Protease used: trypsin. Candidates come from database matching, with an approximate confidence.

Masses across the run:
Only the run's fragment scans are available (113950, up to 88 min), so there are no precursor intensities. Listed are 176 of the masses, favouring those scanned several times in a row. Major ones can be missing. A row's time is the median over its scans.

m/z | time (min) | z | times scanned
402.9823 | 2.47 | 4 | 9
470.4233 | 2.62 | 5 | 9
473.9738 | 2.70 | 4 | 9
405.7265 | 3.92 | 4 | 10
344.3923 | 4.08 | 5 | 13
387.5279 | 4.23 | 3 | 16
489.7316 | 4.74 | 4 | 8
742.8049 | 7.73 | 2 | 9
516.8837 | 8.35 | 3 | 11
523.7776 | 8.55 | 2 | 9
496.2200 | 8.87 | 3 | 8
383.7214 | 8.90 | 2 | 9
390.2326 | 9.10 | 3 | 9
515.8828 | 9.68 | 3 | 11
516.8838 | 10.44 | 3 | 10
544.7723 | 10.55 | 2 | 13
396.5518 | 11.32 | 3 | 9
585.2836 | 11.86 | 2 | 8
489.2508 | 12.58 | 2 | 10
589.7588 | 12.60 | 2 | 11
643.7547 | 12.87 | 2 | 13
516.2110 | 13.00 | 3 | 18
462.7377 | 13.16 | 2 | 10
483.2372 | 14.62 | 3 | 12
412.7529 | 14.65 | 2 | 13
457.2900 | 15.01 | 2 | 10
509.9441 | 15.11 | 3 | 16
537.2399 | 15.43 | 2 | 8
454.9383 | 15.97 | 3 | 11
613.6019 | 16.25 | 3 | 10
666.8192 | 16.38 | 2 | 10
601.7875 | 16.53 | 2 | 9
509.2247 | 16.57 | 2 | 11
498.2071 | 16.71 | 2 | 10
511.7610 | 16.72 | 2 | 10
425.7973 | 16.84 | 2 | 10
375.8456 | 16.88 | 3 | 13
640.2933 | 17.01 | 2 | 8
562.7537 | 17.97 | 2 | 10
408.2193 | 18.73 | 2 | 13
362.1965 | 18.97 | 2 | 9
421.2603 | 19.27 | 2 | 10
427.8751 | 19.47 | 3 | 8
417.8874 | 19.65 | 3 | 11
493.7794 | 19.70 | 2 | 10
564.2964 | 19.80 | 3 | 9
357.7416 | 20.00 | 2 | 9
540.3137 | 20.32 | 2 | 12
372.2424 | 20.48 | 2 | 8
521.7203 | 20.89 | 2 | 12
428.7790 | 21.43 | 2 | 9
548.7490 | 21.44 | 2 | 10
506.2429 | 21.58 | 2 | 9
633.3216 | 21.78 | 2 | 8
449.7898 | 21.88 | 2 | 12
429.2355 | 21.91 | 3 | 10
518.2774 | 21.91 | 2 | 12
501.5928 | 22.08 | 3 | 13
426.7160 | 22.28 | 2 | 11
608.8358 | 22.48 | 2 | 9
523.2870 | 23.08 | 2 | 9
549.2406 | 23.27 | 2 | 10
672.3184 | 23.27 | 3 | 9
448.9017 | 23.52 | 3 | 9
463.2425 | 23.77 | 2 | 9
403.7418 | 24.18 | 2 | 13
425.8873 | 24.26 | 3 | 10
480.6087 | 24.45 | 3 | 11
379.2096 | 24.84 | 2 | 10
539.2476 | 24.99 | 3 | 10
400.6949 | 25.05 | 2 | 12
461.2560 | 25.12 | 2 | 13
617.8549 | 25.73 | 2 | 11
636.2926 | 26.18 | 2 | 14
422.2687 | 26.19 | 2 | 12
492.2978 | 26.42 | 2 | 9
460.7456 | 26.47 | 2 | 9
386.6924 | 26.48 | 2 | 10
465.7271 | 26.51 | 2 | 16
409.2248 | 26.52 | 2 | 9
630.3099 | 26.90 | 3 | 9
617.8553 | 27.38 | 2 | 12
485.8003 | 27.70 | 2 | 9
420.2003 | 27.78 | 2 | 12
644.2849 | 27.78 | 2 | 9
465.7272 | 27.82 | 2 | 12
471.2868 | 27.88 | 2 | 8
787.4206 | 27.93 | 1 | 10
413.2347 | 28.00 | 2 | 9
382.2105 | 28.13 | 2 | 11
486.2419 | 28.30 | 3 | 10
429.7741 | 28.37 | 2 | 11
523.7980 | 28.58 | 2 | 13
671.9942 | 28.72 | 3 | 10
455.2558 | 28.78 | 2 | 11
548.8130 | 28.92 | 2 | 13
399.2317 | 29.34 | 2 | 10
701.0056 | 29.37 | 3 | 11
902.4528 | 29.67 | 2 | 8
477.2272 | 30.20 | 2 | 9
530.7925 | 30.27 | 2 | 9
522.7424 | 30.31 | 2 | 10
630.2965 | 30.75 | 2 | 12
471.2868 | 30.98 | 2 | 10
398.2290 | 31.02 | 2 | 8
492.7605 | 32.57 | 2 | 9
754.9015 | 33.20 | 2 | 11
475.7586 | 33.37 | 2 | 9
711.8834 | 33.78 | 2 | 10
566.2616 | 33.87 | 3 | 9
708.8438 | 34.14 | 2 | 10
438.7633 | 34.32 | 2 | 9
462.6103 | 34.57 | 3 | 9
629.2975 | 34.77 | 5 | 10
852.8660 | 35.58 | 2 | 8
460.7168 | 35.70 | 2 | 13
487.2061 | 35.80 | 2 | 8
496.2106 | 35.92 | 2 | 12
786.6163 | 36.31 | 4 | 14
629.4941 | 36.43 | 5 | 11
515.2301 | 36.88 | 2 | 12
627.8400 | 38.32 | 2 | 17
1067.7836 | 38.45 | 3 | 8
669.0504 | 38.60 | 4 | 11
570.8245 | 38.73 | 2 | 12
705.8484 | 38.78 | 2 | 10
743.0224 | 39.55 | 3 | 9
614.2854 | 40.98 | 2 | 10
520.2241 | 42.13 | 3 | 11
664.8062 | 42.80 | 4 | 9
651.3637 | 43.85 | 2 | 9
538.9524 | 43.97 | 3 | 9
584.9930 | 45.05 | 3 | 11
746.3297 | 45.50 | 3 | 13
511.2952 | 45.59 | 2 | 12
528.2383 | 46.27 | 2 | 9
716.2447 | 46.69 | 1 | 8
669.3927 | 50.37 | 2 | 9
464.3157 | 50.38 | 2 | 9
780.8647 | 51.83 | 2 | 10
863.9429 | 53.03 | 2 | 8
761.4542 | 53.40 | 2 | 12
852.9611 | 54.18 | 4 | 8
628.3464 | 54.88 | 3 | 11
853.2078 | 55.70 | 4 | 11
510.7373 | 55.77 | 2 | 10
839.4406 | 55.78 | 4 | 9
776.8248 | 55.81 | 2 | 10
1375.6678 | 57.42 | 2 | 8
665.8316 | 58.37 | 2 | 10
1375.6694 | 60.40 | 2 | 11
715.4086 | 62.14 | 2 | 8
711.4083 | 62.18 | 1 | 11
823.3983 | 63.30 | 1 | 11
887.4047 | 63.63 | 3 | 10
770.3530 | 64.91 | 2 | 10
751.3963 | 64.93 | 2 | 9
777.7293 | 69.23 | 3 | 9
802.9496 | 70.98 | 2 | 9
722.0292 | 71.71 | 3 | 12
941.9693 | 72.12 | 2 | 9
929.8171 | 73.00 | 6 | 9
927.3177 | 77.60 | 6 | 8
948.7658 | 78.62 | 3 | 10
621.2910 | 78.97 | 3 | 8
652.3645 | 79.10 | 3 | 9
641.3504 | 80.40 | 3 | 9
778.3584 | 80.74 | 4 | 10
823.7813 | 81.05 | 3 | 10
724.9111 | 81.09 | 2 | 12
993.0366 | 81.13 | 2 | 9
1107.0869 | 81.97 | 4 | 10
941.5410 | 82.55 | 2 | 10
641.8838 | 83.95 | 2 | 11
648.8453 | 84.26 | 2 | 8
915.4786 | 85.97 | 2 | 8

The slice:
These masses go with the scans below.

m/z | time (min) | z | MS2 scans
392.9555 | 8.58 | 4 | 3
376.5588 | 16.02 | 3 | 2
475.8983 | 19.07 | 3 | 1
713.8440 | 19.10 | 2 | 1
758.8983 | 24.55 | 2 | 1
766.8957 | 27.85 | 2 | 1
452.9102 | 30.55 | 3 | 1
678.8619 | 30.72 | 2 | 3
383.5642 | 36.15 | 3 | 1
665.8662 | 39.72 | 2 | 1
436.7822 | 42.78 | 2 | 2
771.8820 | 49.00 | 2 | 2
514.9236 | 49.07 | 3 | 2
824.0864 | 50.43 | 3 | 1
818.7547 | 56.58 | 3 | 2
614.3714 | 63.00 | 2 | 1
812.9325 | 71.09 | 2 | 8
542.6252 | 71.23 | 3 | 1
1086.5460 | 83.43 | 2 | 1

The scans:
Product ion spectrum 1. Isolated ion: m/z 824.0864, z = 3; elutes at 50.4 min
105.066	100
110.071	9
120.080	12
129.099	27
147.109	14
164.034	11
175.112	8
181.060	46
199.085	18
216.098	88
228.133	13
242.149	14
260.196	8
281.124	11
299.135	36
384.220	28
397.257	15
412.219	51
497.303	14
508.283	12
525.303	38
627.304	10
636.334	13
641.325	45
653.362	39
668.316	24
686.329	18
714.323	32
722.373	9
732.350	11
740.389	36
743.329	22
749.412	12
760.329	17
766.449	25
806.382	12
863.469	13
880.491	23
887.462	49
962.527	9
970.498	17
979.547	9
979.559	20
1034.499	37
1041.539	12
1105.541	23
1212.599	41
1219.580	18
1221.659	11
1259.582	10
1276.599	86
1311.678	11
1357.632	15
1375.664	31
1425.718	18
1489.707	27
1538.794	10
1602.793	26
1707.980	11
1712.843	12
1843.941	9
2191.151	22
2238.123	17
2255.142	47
Annotation: 110.071 is Imm-H; 120.080 is Imm-F; 216.098 is b2; 228.133 is internal NL; 242.149 is internal LQ; 260.196 is y2; 281.124 is internal PSN-H2O; 299.135 is internal PSN; 397.257 is y3; 412.219 is internal PSNL; 508.283 is y4-H2O; 525.303 is internal PSNLL; 627.304 is b6; 641.325 is y5; 653.362 is internal PSNLLQ; 722.373 is b7-H2O; 740.389 is b7; 887.462 is y7; 970.498 is y17-NH3++; 1034.499 is y8; 1041.539 is y9-CH4SO; 1105.541 is y9; 1212.599 is y11-CH4SO; 1219.580 is y10; 1259.582 is y11-NH3; 1276.599 is y11; 1375.664 is y12; 1425.718 is y13-CH4SO; 1489.707 is y13; 1538.794 is y14-CH4SO; 1602.793 is y14; 1712.843 is b16-H2O; 1843.941 is y16; 2191.151 is y20-CH4SO; 2238.123 is y20-NH3; 2255.142 is y20
Call: SQPSNLLQLNVGNAM[Oxidation]FVDEHLK
Confidence: 99%

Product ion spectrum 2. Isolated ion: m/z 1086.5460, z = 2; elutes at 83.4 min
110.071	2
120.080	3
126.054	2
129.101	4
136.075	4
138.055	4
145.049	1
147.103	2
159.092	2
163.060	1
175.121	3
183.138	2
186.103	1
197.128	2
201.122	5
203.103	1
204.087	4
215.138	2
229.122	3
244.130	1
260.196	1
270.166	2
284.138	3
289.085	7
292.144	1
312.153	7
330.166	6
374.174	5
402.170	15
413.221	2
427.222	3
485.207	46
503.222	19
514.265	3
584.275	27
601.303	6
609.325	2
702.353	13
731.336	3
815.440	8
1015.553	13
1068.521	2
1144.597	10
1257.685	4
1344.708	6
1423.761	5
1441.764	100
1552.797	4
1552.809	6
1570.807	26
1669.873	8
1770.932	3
Annotation: 110.071 is Imm-H; 175.121 is y1; 197.128 is internal LT-H2O; 201.122 is internal TV; 203.103 is internal TT; 215.138 is internal LT; 289.085 is b2; 312.153 is internal DLT-H2O; 330.166 is internal DLT; 374.174 is a3; 402.170 is b3; 413.221 is y3; 427.222 is internal TVEP; 485.207 is b4-H2O; 503.222 is b4; 514.265 is y4; 584.275 is b5-H2O; 601.303 is y5; 702.353 is y6; 731.336 is b6; 815.440 is y7; 1015.553 is y9; 1144.597 is y10; 1257.685 is y11; 1344.708 is y12; 1423.761 is y13-H2O; 1441.764 is y13; 1552.797 is y14-H2O; 1570.807 is y14; 1669.873 is y15; 1770.932 is y16
Call: [Acetyl]-MDLTVEPSLESLITSTTHR
Confidence: 99%

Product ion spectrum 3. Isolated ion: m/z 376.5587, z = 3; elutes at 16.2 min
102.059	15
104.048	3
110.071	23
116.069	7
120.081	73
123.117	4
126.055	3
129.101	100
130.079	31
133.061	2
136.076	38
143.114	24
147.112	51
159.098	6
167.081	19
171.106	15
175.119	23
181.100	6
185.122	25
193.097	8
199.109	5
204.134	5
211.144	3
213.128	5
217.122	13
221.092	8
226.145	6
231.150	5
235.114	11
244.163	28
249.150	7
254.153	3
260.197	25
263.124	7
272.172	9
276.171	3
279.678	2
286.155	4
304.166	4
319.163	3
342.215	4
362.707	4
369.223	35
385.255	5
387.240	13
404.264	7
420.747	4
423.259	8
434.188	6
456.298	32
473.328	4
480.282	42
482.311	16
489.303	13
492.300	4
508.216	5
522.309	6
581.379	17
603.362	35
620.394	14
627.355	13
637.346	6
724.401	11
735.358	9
Annotation: 120.081 is Imm-F; 129.101 is b2++; 136.076 is Imm-Y; 147.112 is y1; 193.097 is internal GY-CO; 221.092 is internal GY; 260.197 is y2; 276.171 is internal KF; 362.707 is y6++; 387.240 is b3-NH3; 404.264 is b3; 423.259 is y3; 480.282 is y4; 627.355 is y5; 724.401 is y6
Call: KKFPFGYIK
Confidence: 99%

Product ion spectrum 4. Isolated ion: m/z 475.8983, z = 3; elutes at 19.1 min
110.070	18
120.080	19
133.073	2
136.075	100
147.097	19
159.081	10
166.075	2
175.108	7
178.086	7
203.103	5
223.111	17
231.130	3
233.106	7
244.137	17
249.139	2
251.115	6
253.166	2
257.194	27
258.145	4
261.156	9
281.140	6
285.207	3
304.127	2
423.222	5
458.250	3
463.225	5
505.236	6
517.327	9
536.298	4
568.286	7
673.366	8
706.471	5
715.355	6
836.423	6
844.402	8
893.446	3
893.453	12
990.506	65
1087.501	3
Annotation: 110.070 is Imm-H; 120.080 is Imm-F; 136.075 is Imm-Y; 223.111 is a2; 258.145 is y2-H2O; 304.127 is b3-H2O; 423.222 is y3; 536.298 is y4; 568.286 is internal PGYHL; 673.366 is y5; 715.355 is internal PGYHLF; 836.423 is y6; 893.453 is y7; 990.506 is y8; 1087.501 is y9-NH3
Call: YSANPGYHLFEK
Confidence: 99%

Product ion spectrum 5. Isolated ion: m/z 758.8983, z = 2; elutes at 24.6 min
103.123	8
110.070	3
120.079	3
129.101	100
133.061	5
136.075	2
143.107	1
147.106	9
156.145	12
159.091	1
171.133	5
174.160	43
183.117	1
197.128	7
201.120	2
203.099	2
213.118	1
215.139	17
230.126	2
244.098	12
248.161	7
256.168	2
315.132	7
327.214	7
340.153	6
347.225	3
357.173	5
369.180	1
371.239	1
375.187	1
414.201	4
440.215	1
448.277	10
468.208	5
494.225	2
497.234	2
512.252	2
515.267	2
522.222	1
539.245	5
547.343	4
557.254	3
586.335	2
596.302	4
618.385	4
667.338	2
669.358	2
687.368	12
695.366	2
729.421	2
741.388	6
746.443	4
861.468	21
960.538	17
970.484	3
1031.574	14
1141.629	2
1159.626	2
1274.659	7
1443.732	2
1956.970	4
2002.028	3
Annotation: 129.101 is y1-H2O; 215.139 is a2; 248.161 is y2; 315.132 is internal DQA; 340.153 is b3-H2O; 347.225 is y3; 414.201 is internal DQAV; 448.277 is y4; 468.208 is b4-H2O; 539.245 is b5-H2O; 547.343 is y5; 557.254 is b5; 618.385 is y6; 729.421 is y7-NH3; 746.443 is y7; 861.468 is y8; 960.538 is y9; 1031.574 is y10; 1141.629 is y11-H2O; 1159.626 is y11; 1274.659 is y12
Call: EIDQAVDQAVTVTK
Confidence: 99%

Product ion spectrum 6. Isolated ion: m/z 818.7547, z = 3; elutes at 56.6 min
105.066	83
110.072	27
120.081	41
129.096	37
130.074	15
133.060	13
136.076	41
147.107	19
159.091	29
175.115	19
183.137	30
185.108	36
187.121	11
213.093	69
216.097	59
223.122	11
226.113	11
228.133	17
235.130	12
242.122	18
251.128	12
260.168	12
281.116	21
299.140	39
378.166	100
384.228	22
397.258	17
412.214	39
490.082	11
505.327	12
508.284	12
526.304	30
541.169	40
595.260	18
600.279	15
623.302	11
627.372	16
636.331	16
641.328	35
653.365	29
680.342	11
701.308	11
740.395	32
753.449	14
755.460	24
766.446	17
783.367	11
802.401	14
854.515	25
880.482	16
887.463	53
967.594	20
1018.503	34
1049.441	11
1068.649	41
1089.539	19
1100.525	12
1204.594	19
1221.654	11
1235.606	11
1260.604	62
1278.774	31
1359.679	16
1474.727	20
Against scan 1, the neutral mass is about 16.00 Da lighter. Recurring here: scan 1's b2, b7, y3, y5 and y7. Shifted by that mass: scan 1's y8 to 1018.503, y9 to 1089.539, y11 to 1260.604, y12 to 1359.679.
Annotation: 110.072 is Imm-H; 120.081 is Imm-F; 216.097 is b2; 384.228 is internal LNVG; 397.258 is y3; 508.284 is y4-H2O; 526.304 is y4; 641.328 is y5; 653.365 is internal PSNLLQ; 680.342 is y12++; 740.395 is b7; 887.463 is y7; 1018.503 is y8; 1089.539 is y9; 1260.604 is y11; 1359.679 is y12
Call: SQPSNLLQLNVGNAMFVDEHLK
Confidence: 90%

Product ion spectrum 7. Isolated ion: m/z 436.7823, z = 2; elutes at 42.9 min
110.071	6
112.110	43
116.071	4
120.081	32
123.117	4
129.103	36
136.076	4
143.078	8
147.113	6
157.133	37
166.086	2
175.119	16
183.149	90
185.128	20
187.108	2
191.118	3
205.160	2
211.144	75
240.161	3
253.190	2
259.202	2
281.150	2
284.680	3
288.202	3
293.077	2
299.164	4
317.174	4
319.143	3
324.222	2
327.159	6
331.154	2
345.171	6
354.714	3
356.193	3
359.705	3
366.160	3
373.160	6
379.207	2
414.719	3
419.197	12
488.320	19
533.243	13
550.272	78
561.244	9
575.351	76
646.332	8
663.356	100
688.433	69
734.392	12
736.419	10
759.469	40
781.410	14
Annotation: 157.133 is a2; 175.119 is y1; 185.128 is b2; 288.202 is y2; 488.320 is y4; 575.351 is y5; 688.433 is y6; 759.469 is y7
Call: LAISSLIR
Confidence: 95%

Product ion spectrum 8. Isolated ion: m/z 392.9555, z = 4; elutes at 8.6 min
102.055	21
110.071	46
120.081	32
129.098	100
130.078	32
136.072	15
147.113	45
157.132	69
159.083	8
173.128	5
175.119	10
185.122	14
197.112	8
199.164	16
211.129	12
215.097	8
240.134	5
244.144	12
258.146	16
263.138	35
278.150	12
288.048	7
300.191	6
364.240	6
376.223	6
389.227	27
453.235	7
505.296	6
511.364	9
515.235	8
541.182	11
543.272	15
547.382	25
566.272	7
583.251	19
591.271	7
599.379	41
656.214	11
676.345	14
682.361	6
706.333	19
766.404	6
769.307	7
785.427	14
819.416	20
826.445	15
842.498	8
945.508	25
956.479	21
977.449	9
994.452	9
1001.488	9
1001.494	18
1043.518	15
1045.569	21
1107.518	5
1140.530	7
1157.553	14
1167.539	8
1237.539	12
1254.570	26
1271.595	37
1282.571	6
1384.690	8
Annotation: 110.071 is Imm-H; 147.113 is y1; 157.132 is a2; 278.150 is y2; 543.272 is y4; 706.333 is y5; 819.416 is y6; 956.479 is y7; 1043.518 is y8; 1140.530 is y9-NH3; 1157.553 is y9; 1254.570 is y10-NH3; 1271.595 is y10; 1384.690 is y11
Call: ALLNNSHLYHQMK
Confidence: 99%

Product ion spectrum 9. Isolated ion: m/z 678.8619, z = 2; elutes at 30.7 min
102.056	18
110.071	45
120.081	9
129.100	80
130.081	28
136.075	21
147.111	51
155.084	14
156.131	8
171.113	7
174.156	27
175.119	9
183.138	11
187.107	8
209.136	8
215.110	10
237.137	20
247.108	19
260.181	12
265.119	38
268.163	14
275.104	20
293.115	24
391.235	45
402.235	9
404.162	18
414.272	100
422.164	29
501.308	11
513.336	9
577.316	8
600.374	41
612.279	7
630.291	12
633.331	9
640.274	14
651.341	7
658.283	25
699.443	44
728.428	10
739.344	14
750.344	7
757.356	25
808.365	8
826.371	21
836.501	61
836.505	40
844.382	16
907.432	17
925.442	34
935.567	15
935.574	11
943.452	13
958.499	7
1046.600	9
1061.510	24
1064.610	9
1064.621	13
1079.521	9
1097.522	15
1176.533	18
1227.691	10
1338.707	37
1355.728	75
Annotation: 102.056 is a1; 110.071 is Imm-H; 136.075 is Imm-Y; 147.111 is y1; 171.113 is internal GI; 187.107 is internal VS; 237.137 is internal VH; 265.119 is a2; 275.104 is b2-H2O; 293.115 is b2; 414.272 is y4; 422.164 is b3; 513.336 is y5; 600.374 is y6; 630.291 is a5; 640.274 is b5-H2O; 658.283 is b5; 699.443 is y7; 739.344 is b6-H2O; 757.356 is b6; 826.371 is b7-H2O; 836.501 is y8; 844.382 is b7; 925.442 is b8-H2O; 935.567 is y9; 943.452 is b8; 1046.600 is y10-H2O; 1064.610 is y10; 1079.521 is b10-H2O; 1097.522 is b10; 1227.691 is y11
Call: EYEVHVSVPGIK
Confidence: 99%

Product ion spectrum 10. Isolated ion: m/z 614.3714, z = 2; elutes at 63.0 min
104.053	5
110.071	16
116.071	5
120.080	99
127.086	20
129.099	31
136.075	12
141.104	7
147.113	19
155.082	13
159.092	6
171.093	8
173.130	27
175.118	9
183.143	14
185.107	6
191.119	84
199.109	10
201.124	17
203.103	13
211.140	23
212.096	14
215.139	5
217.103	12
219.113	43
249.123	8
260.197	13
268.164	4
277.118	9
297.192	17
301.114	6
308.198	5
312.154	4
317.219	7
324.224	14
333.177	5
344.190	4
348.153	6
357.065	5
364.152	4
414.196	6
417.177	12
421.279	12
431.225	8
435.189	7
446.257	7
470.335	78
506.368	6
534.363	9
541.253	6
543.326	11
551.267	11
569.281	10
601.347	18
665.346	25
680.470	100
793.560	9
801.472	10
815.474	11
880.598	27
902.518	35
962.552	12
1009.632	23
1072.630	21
Annotation: 120.080 is Imm-F; 147.113 is y1; 173.130 is internal SL-CO; 191.119 is a2; 201.124 is internal SL; 219.113 is b2; 249.123 is internal FE-CO; 260.197 is y2; 277.118 is internal FE; 308.198 is internal PLP; 348.153 is b3; 364.152 is internal FES; 417.177 is b4-H2O; 421.279 is internal LPLP; 435.189 is b4; 470.335 is y4; 534.363 is internal PLPIL; 680.470 is y6; 793.560 is y7; 880.598 is y8; 1009.632 is y9
Call: AFESLPLPILK
Confidence: 99%

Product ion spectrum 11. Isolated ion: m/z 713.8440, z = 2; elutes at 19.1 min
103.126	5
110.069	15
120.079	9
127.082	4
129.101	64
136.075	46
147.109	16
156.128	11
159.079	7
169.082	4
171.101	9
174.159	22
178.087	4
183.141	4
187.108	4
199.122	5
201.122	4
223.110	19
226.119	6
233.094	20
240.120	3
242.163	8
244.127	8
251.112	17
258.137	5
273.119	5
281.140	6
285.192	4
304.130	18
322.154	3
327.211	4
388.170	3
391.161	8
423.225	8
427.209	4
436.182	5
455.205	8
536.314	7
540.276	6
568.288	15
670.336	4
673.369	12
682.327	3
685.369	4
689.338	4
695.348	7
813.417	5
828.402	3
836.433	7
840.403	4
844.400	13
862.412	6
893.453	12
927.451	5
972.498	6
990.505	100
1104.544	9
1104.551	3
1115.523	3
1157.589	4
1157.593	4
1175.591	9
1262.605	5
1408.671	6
Annotation: 110.069 is Imm-H; 120.079 is Imm-F; 136.075 is Imm-Y; 159.079 is internal SA; 223.110 is a2; 233.094 is b2-H2O; 273.119 is internal SAN; 304.130 is b3-H2O; 423.225 is y3; 436.182 is b4; 455.205 is internal PGYH; 536.314 is y4; 568.288 is internal PGYHL; 673.369 is y5; 836.433 is y6; 893.453 is y7; 972.498 is y8-H2O; 990.505 is y8; 1104.544 is y9; 1157.589 is y10-H2O; 1175.591 is y10; 1262.605 is y11
Call: YSANPGYHLFEK isolated at M+1
Confidence: 99%

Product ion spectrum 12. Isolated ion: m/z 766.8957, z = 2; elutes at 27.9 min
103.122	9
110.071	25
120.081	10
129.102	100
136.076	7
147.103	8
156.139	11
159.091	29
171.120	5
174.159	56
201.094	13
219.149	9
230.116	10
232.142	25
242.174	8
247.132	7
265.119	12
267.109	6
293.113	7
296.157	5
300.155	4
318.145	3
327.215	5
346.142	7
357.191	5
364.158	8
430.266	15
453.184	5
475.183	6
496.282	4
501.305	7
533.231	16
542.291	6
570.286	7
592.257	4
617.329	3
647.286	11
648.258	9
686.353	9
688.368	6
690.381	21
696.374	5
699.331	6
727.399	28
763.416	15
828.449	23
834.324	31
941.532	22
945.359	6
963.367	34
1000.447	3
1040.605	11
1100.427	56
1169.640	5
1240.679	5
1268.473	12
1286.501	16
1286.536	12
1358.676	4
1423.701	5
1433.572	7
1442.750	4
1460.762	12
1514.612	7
Annotation: 129.102 is y1-H2O; 136.076 is Imm-Y; 265.119 is a2; 293.113 is b2; 346.142 is b3-H2O; 430.266 is y4; 475.183 is b4-H2O; 501.305 is y5; 592.257 is b5; 727.399 is y7; 828.449 is y8; 941.532 is y9; 1040.605 is y10; 1169.640 is y11; 1240.679 is y12
Call: EYAEVITPEAPSVK
Confidence: 99%

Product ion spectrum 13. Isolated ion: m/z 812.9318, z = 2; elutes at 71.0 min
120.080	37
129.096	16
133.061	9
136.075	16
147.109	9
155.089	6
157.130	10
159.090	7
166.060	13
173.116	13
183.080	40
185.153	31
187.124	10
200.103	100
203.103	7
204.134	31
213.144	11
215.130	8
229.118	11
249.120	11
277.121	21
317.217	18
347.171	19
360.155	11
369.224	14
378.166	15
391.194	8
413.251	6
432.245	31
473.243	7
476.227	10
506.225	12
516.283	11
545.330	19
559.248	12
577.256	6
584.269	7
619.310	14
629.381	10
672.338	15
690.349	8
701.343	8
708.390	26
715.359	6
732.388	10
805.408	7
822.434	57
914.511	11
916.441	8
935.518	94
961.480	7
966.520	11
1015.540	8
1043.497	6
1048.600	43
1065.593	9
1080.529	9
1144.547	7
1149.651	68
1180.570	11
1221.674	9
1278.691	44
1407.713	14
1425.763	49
Annotation: 120.080 is Imm-F; 136.075 is Imm-Y; 200.103 is b2; 204.134 is y2; 229.118 is internal ID; 317.217 is y3; 347.171 is b3; 360.155 is internal FET-H2O; 378.166 is internal FET; 391.194 is internal LNY; 432.245 is y4; 506.225 is internal QFET; 545.330 is y5; 559.248 is b5-H2O; 577.256 is b5; 672.338 is b6-H2O; 690.349 is b6; 708.390 is y6; 805.408 is y7-NH3; 822.434 is y7; 935.518 is y8; 1048.600 is y9; 1080.529 is b9; 1149.651 is y10; 1278.691 is y11; 1425.763 is y12
Call: AQFETILNYIDIGK
Confidence: 99%

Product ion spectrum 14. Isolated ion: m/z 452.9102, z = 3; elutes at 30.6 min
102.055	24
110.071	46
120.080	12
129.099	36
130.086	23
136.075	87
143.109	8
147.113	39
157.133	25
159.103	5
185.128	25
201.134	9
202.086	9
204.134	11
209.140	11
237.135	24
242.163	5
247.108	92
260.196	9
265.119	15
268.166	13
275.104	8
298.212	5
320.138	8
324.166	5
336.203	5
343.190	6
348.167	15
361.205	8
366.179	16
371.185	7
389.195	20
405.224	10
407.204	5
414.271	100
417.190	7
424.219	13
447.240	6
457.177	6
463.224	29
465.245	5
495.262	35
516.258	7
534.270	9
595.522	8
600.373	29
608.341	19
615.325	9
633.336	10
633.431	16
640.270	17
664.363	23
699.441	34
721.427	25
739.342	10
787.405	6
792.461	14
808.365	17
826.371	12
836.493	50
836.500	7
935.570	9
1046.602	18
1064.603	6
The same neutral mass as scan 9, in a different charge state and at about the same time. The peaks in common include that scan's y1, y4, y6, y7, y8, y9 and y10.
Annotation: 102.055 is a1; 110.071 is Imm-H; 130.086 is y1-NH3; 136.075 is Imm-Y; 147.113 is y1; 209.140 is internal VH-CO; 237.135 is internal VH; 260.196 is y2; 265.119 is a2; 268.166 is internal PGI; 275.104 is b2-H2O; 324.166 is internal HVS; 336.203 is internal VHV; 348.167 is internal EVH-H2O; 366.179 is internal EVH; 414.271 is y4; 447.240 is prec-NH3+++; 463.224 is b8-H2O++; 465.245 is internal EVHV; 600.373 is y6; 640.270 is b5-H2O; 699.441 is y7; 739.342 is b6-H2O; 826.371 is b7-H2O; 836.500 is y8; 935.570 is y9; 1046.602 is y10-H2O; 1064.603 is y10
Call: EYEVHVSVPGIK
Confidence: 99%

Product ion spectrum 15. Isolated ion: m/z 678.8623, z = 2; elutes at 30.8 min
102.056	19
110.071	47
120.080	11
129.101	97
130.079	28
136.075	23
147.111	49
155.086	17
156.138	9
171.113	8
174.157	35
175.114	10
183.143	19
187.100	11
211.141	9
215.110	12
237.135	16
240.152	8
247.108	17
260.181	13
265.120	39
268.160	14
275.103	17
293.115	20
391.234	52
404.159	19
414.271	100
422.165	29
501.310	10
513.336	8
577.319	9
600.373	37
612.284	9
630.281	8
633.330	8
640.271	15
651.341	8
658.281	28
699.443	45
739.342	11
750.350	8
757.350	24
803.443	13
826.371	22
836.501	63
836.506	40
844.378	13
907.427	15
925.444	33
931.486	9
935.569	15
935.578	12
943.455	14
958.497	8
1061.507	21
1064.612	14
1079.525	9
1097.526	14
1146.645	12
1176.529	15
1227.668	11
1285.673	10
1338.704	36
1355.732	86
Same precursor as scan 9 and at about the same time. The peaks in common include that scan's y4, y5, y6, y7, y8, y9, y10 and y11.
Annotation: 102.056 is a1; 110.071 is Imm-H; 129.101 is y1-H2O; 136.075 is Imm-Y; 147.111 is y1; 171.113 is internal GI; 237.135 is internal VH; 265.120 is a2; 275.103 is b2-H2O; 293.115 is b2; 414.271 is y4; 513.336 is y5; 600.373 is y6; 640.271 is b5-H2O; 658.281 is b5; 699.443 is y7; 739.342 is b6-H2O; 757.350 is b6; 826.371 is b7-H2O; 836.501 is y8; 844.378 is b7; 925.444 is b8-H2O; 935.569 is y9; 943.455 is b8; 1064.612 is y10; 1079.525 is b10-H2O; 1097.526 is b10; 1227.668 is y11
Call: EYEVHVSVPGIK
Confidence: 99%

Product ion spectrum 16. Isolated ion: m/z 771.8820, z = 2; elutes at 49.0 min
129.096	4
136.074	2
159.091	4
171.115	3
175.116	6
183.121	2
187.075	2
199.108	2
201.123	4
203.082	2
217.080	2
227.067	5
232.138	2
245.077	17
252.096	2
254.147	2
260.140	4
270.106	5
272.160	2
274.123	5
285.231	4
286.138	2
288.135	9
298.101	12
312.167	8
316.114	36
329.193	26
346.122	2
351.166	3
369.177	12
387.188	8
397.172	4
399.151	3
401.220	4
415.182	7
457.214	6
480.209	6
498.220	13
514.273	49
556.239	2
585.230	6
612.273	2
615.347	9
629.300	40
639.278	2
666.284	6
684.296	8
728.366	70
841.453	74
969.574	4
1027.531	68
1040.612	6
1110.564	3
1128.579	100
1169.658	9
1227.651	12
Annotation: 159.091 is Imm-W; 201.123 is internal VT; 217.080 is a2; 227.067 is b2-H2O; 232.138 is y2; 245.077 is b2; 260.140 is internal TW-CO; 272.160 is internal AVT; 286.138 is internal DAV; 288.135 is internal TW; 298.101 is b3-H2O; 312.167 is y3-NH3; 316.114 is b3; 329.193 is y3; 387.188 is a4; 397.172 is b4-H2O; 401.220 is internal TWL; 415.182 is b4; 498.220 is b5-H2O; 514.273 is y5; 612.273 is y6-NH3; 629.300 is y6; 684.296 is b6-H2O; 728.366 is y7; 841.453 is y8; 1027.531 is y9; 1110.564 is y10-H2O; 1128.579 is y10; 1227.651 is y11
Call: EDAVTWLVDGQPGR
Confidence: 99%
Further peaks fit a co-eluting peptide: MAAVEAQLLPETLR (2+), giving 274.123 is b3; 615.347 is y5; 969.574 is y8; 1040.612 is y9; 1169.658 is y10

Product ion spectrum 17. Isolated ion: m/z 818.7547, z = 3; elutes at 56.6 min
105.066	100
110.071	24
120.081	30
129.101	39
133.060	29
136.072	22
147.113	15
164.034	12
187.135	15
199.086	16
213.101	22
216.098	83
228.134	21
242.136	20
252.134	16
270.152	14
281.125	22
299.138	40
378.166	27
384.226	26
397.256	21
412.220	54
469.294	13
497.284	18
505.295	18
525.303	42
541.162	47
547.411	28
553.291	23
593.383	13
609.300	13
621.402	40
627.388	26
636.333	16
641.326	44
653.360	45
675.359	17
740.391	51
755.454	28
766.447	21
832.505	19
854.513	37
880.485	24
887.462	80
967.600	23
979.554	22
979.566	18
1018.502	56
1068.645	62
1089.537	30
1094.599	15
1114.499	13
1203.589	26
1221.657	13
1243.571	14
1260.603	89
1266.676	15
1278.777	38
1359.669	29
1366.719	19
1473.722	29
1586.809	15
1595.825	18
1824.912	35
Same precursor as scan 6 and at about the same time. Recurring here: that scan's b7, y3, y5, y7, y8, y9, y11 and y12.
Annotation: 110.071 is Imm-H; 120.081 is Imm-F; 129.101 is y1-H2O; 147.113 is y1; 216.098 is b2; 384.226 is internal LNVG; 397.256 is y3; 412.220 is internal PSNL; 525.303 is internal PSNLL; 609.300 is b6-H2O; 641.326 is y5; 653.360 is internal PSNLLQ; 740.391 is b7; 887.462 is y7; 1018.502 is y8; 1089.537 is y9; 1203.589 is y10; 1243.571 is y11-NH3; 1260.603 is y11; 1359.669 is y12; 1473.722 is y13; 1586.809 is y14
Call: SQPSNLLQLNVGNAMFVDEHLK
Confidence: 99%

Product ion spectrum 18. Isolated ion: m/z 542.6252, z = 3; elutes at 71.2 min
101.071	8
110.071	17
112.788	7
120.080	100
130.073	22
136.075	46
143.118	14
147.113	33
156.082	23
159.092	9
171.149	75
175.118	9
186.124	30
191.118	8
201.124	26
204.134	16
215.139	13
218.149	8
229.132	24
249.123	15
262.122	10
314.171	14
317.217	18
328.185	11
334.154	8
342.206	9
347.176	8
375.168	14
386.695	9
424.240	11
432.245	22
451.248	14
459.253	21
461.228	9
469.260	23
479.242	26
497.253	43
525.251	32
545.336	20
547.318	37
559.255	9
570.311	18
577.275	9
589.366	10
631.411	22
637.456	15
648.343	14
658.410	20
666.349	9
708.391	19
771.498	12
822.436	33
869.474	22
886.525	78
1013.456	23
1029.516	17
Annotation: 101.071 is Imm-Q; 120.080 is Imm-F; 136.075 is Imm-Y; 147.113 is y1; 186.124 is y2-H2O; 204.134 is y2; 317.217 is y3; 347.176 is b3; 432.245 is y4; 459.253 is y8-H2O++; 545.336 is y5; 559.255 is b5-H2O; 708.391 is y6; 822.436 is y7
Call: AQFETILNYIDIGK isolated at M+1
Confidence: 99%

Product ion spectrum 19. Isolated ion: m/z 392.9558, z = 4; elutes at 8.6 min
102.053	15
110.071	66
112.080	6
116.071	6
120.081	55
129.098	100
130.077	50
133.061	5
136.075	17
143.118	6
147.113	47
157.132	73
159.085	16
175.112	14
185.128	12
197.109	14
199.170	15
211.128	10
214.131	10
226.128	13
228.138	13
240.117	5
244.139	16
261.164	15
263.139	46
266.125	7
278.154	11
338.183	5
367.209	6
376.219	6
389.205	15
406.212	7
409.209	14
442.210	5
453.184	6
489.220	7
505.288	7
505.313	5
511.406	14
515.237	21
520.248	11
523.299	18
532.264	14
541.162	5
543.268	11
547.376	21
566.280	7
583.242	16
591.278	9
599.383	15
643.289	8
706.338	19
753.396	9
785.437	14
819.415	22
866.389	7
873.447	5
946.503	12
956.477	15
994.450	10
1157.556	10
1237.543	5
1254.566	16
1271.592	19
Same precursor as scan 8 and at about the same time. The peaks in common include scan 8's y1, y2, y4, y5, y6, y7, y9 and y10.
Annotation: 110.071 is Imm-H; 136.075 is Imm-Y; 147.113 is y1; 157.132 is a2; 185.128 is b2; 278.154 is y2; 338.183 is internal SHL; 406.212 is y3; 453.184 is internal NNSH; 543.268 is y4; 706.338 is y5; 819.415 is y6; 956.477 is y7; 1157.556 is y9; 1254.566 is y10-NH3; 1271.592 is y10
Call: ALLNNSHLYHQMK
Confidence: 99%

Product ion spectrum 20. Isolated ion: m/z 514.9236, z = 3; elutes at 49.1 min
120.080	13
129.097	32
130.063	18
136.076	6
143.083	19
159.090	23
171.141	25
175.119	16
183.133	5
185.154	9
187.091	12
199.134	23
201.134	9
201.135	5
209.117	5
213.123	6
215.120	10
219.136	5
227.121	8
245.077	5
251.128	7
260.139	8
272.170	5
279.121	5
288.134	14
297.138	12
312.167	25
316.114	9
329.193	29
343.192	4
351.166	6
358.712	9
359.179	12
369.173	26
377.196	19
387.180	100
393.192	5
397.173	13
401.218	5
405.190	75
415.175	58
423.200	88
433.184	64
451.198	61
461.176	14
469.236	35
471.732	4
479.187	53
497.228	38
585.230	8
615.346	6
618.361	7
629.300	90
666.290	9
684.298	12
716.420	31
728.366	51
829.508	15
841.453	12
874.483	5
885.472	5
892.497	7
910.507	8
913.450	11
The same neutral mass as scan 16, in a different charge state and at about the same time. The peaks in common include that scan's b2, b3, y3, y6, y7 and y8.
Annotation: 159.090 is Imm-W; 175.119 is y1; 245.077 is b2; 312.167 is y3-NH3; 316.114 is b3; 329.193 is y3; 397.173 is b4-H2O; 401.218 is internal TWL; 629.300 is y6; 684.298 is b6-H2O; 728.366 is y7; 841.453 is y8
Call: EDAVTWLVDGQPGR
Confidence: 99%

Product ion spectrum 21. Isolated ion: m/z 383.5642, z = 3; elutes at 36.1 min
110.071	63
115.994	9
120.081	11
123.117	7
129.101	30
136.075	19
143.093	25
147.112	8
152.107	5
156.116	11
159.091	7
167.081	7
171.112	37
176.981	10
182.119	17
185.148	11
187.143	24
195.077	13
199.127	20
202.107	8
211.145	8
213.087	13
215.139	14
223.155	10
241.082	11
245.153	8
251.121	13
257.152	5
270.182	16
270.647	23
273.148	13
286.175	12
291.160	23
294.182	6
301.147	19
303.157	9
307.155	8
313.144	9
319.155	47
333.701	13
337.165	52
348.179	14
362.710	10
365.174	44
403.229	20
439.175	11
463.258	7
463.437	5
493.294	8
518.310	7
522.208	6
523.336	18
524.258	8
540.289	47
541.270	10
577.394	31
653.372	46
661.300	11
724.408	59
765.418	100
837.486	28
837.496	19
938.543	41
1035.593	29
Annotation: 110.071 is Imm-H; 211.145 is b2; 270.647 is y4++; 286.175 is internal TLA; 294.182 is b3-H2O; 362.710 is y6++; 403.229 is y3; 518.310 is y9++; 540.289 is y4; 653.372 is y5; 724.408 is y6; 837.496 is y7; 938.543 is y8; 1035.593 is y9
Call: IPTLAIHLDR
Confidence: 99%

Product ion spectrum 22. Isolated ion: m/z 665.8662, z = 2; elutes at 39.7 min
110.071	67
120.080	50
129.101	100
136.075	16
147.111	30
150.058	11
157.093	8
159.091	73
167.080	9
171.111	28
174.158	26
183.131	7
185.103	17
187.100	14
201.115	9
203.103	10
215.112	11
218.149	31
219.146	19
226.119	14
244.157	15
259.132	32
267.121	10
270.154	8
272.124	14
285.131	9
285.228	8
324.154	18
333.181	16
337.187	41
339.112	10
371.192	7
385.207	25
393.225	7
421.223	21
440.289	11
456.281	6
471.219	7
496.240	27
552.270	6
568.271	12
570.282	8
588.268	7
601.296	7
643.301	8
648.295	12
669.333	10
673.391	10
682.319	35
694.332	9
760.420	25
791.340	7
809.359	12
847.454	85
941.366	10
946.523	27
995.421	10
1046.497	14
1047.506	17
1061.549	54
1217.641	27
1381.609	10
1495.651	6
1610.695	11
Annotation: 129.101 is y1-H2O; 147.111 is y1; 171.111 is b2; 272.124 is internal GVD; 371.192 is internal GVDV; 385.207 is b4; 456.281 is y4-NH3; 673.391 is y6; 760.420 is y7; 847.454 is y8; 946.523 is y9; 1061.549 is y10; 1217.641 is y12
Call: IGVDVSSAENVLK
Confidence: 99%

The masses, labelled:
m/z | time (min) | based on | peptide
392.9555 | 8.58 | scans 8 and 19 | ALLNNSHLYHQMK
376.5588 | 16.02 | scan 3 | KKFPFGYIK
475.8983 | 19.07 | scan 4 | YSANPGYHLFEK
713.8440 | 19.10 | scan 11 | YSANPGYHLFEK isolated at M+1
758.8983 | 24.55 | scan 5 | EIDQAVDQAVTVTK
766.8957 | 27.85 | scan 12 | EYAEVITPEAPSVK
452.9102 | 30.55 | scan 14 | EYEVHVSVPGIK
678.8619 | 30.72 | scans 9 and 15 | EYEVHVSVPGIK
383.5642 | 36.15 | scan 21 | IPTLAIHLDR
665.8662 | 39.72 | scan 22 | IGVDVSSAENVLK
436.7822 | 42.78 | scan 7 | LAISSLIR
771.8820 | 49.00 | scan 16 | EDAVTWLVDGQPGR
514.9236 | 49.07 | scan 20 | EDAVTWLVDGQPGR
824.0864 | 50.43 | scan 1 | SQPSNLLQLNVGNAM[Oxidation]FVDEHLK
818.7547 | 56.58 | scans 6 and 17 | SQPSNLLQLNVGNAMFVDEHLK
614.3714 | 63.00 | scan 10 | AFESLPLPILK
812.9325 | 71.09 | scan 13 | AQFETILNYIDIGK
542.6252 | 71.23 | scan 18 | AQFETILNYIDIGK isolated at M+1
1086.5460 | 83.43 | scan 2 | [Acetyl]-MDLTVEPSLESLITSTTHR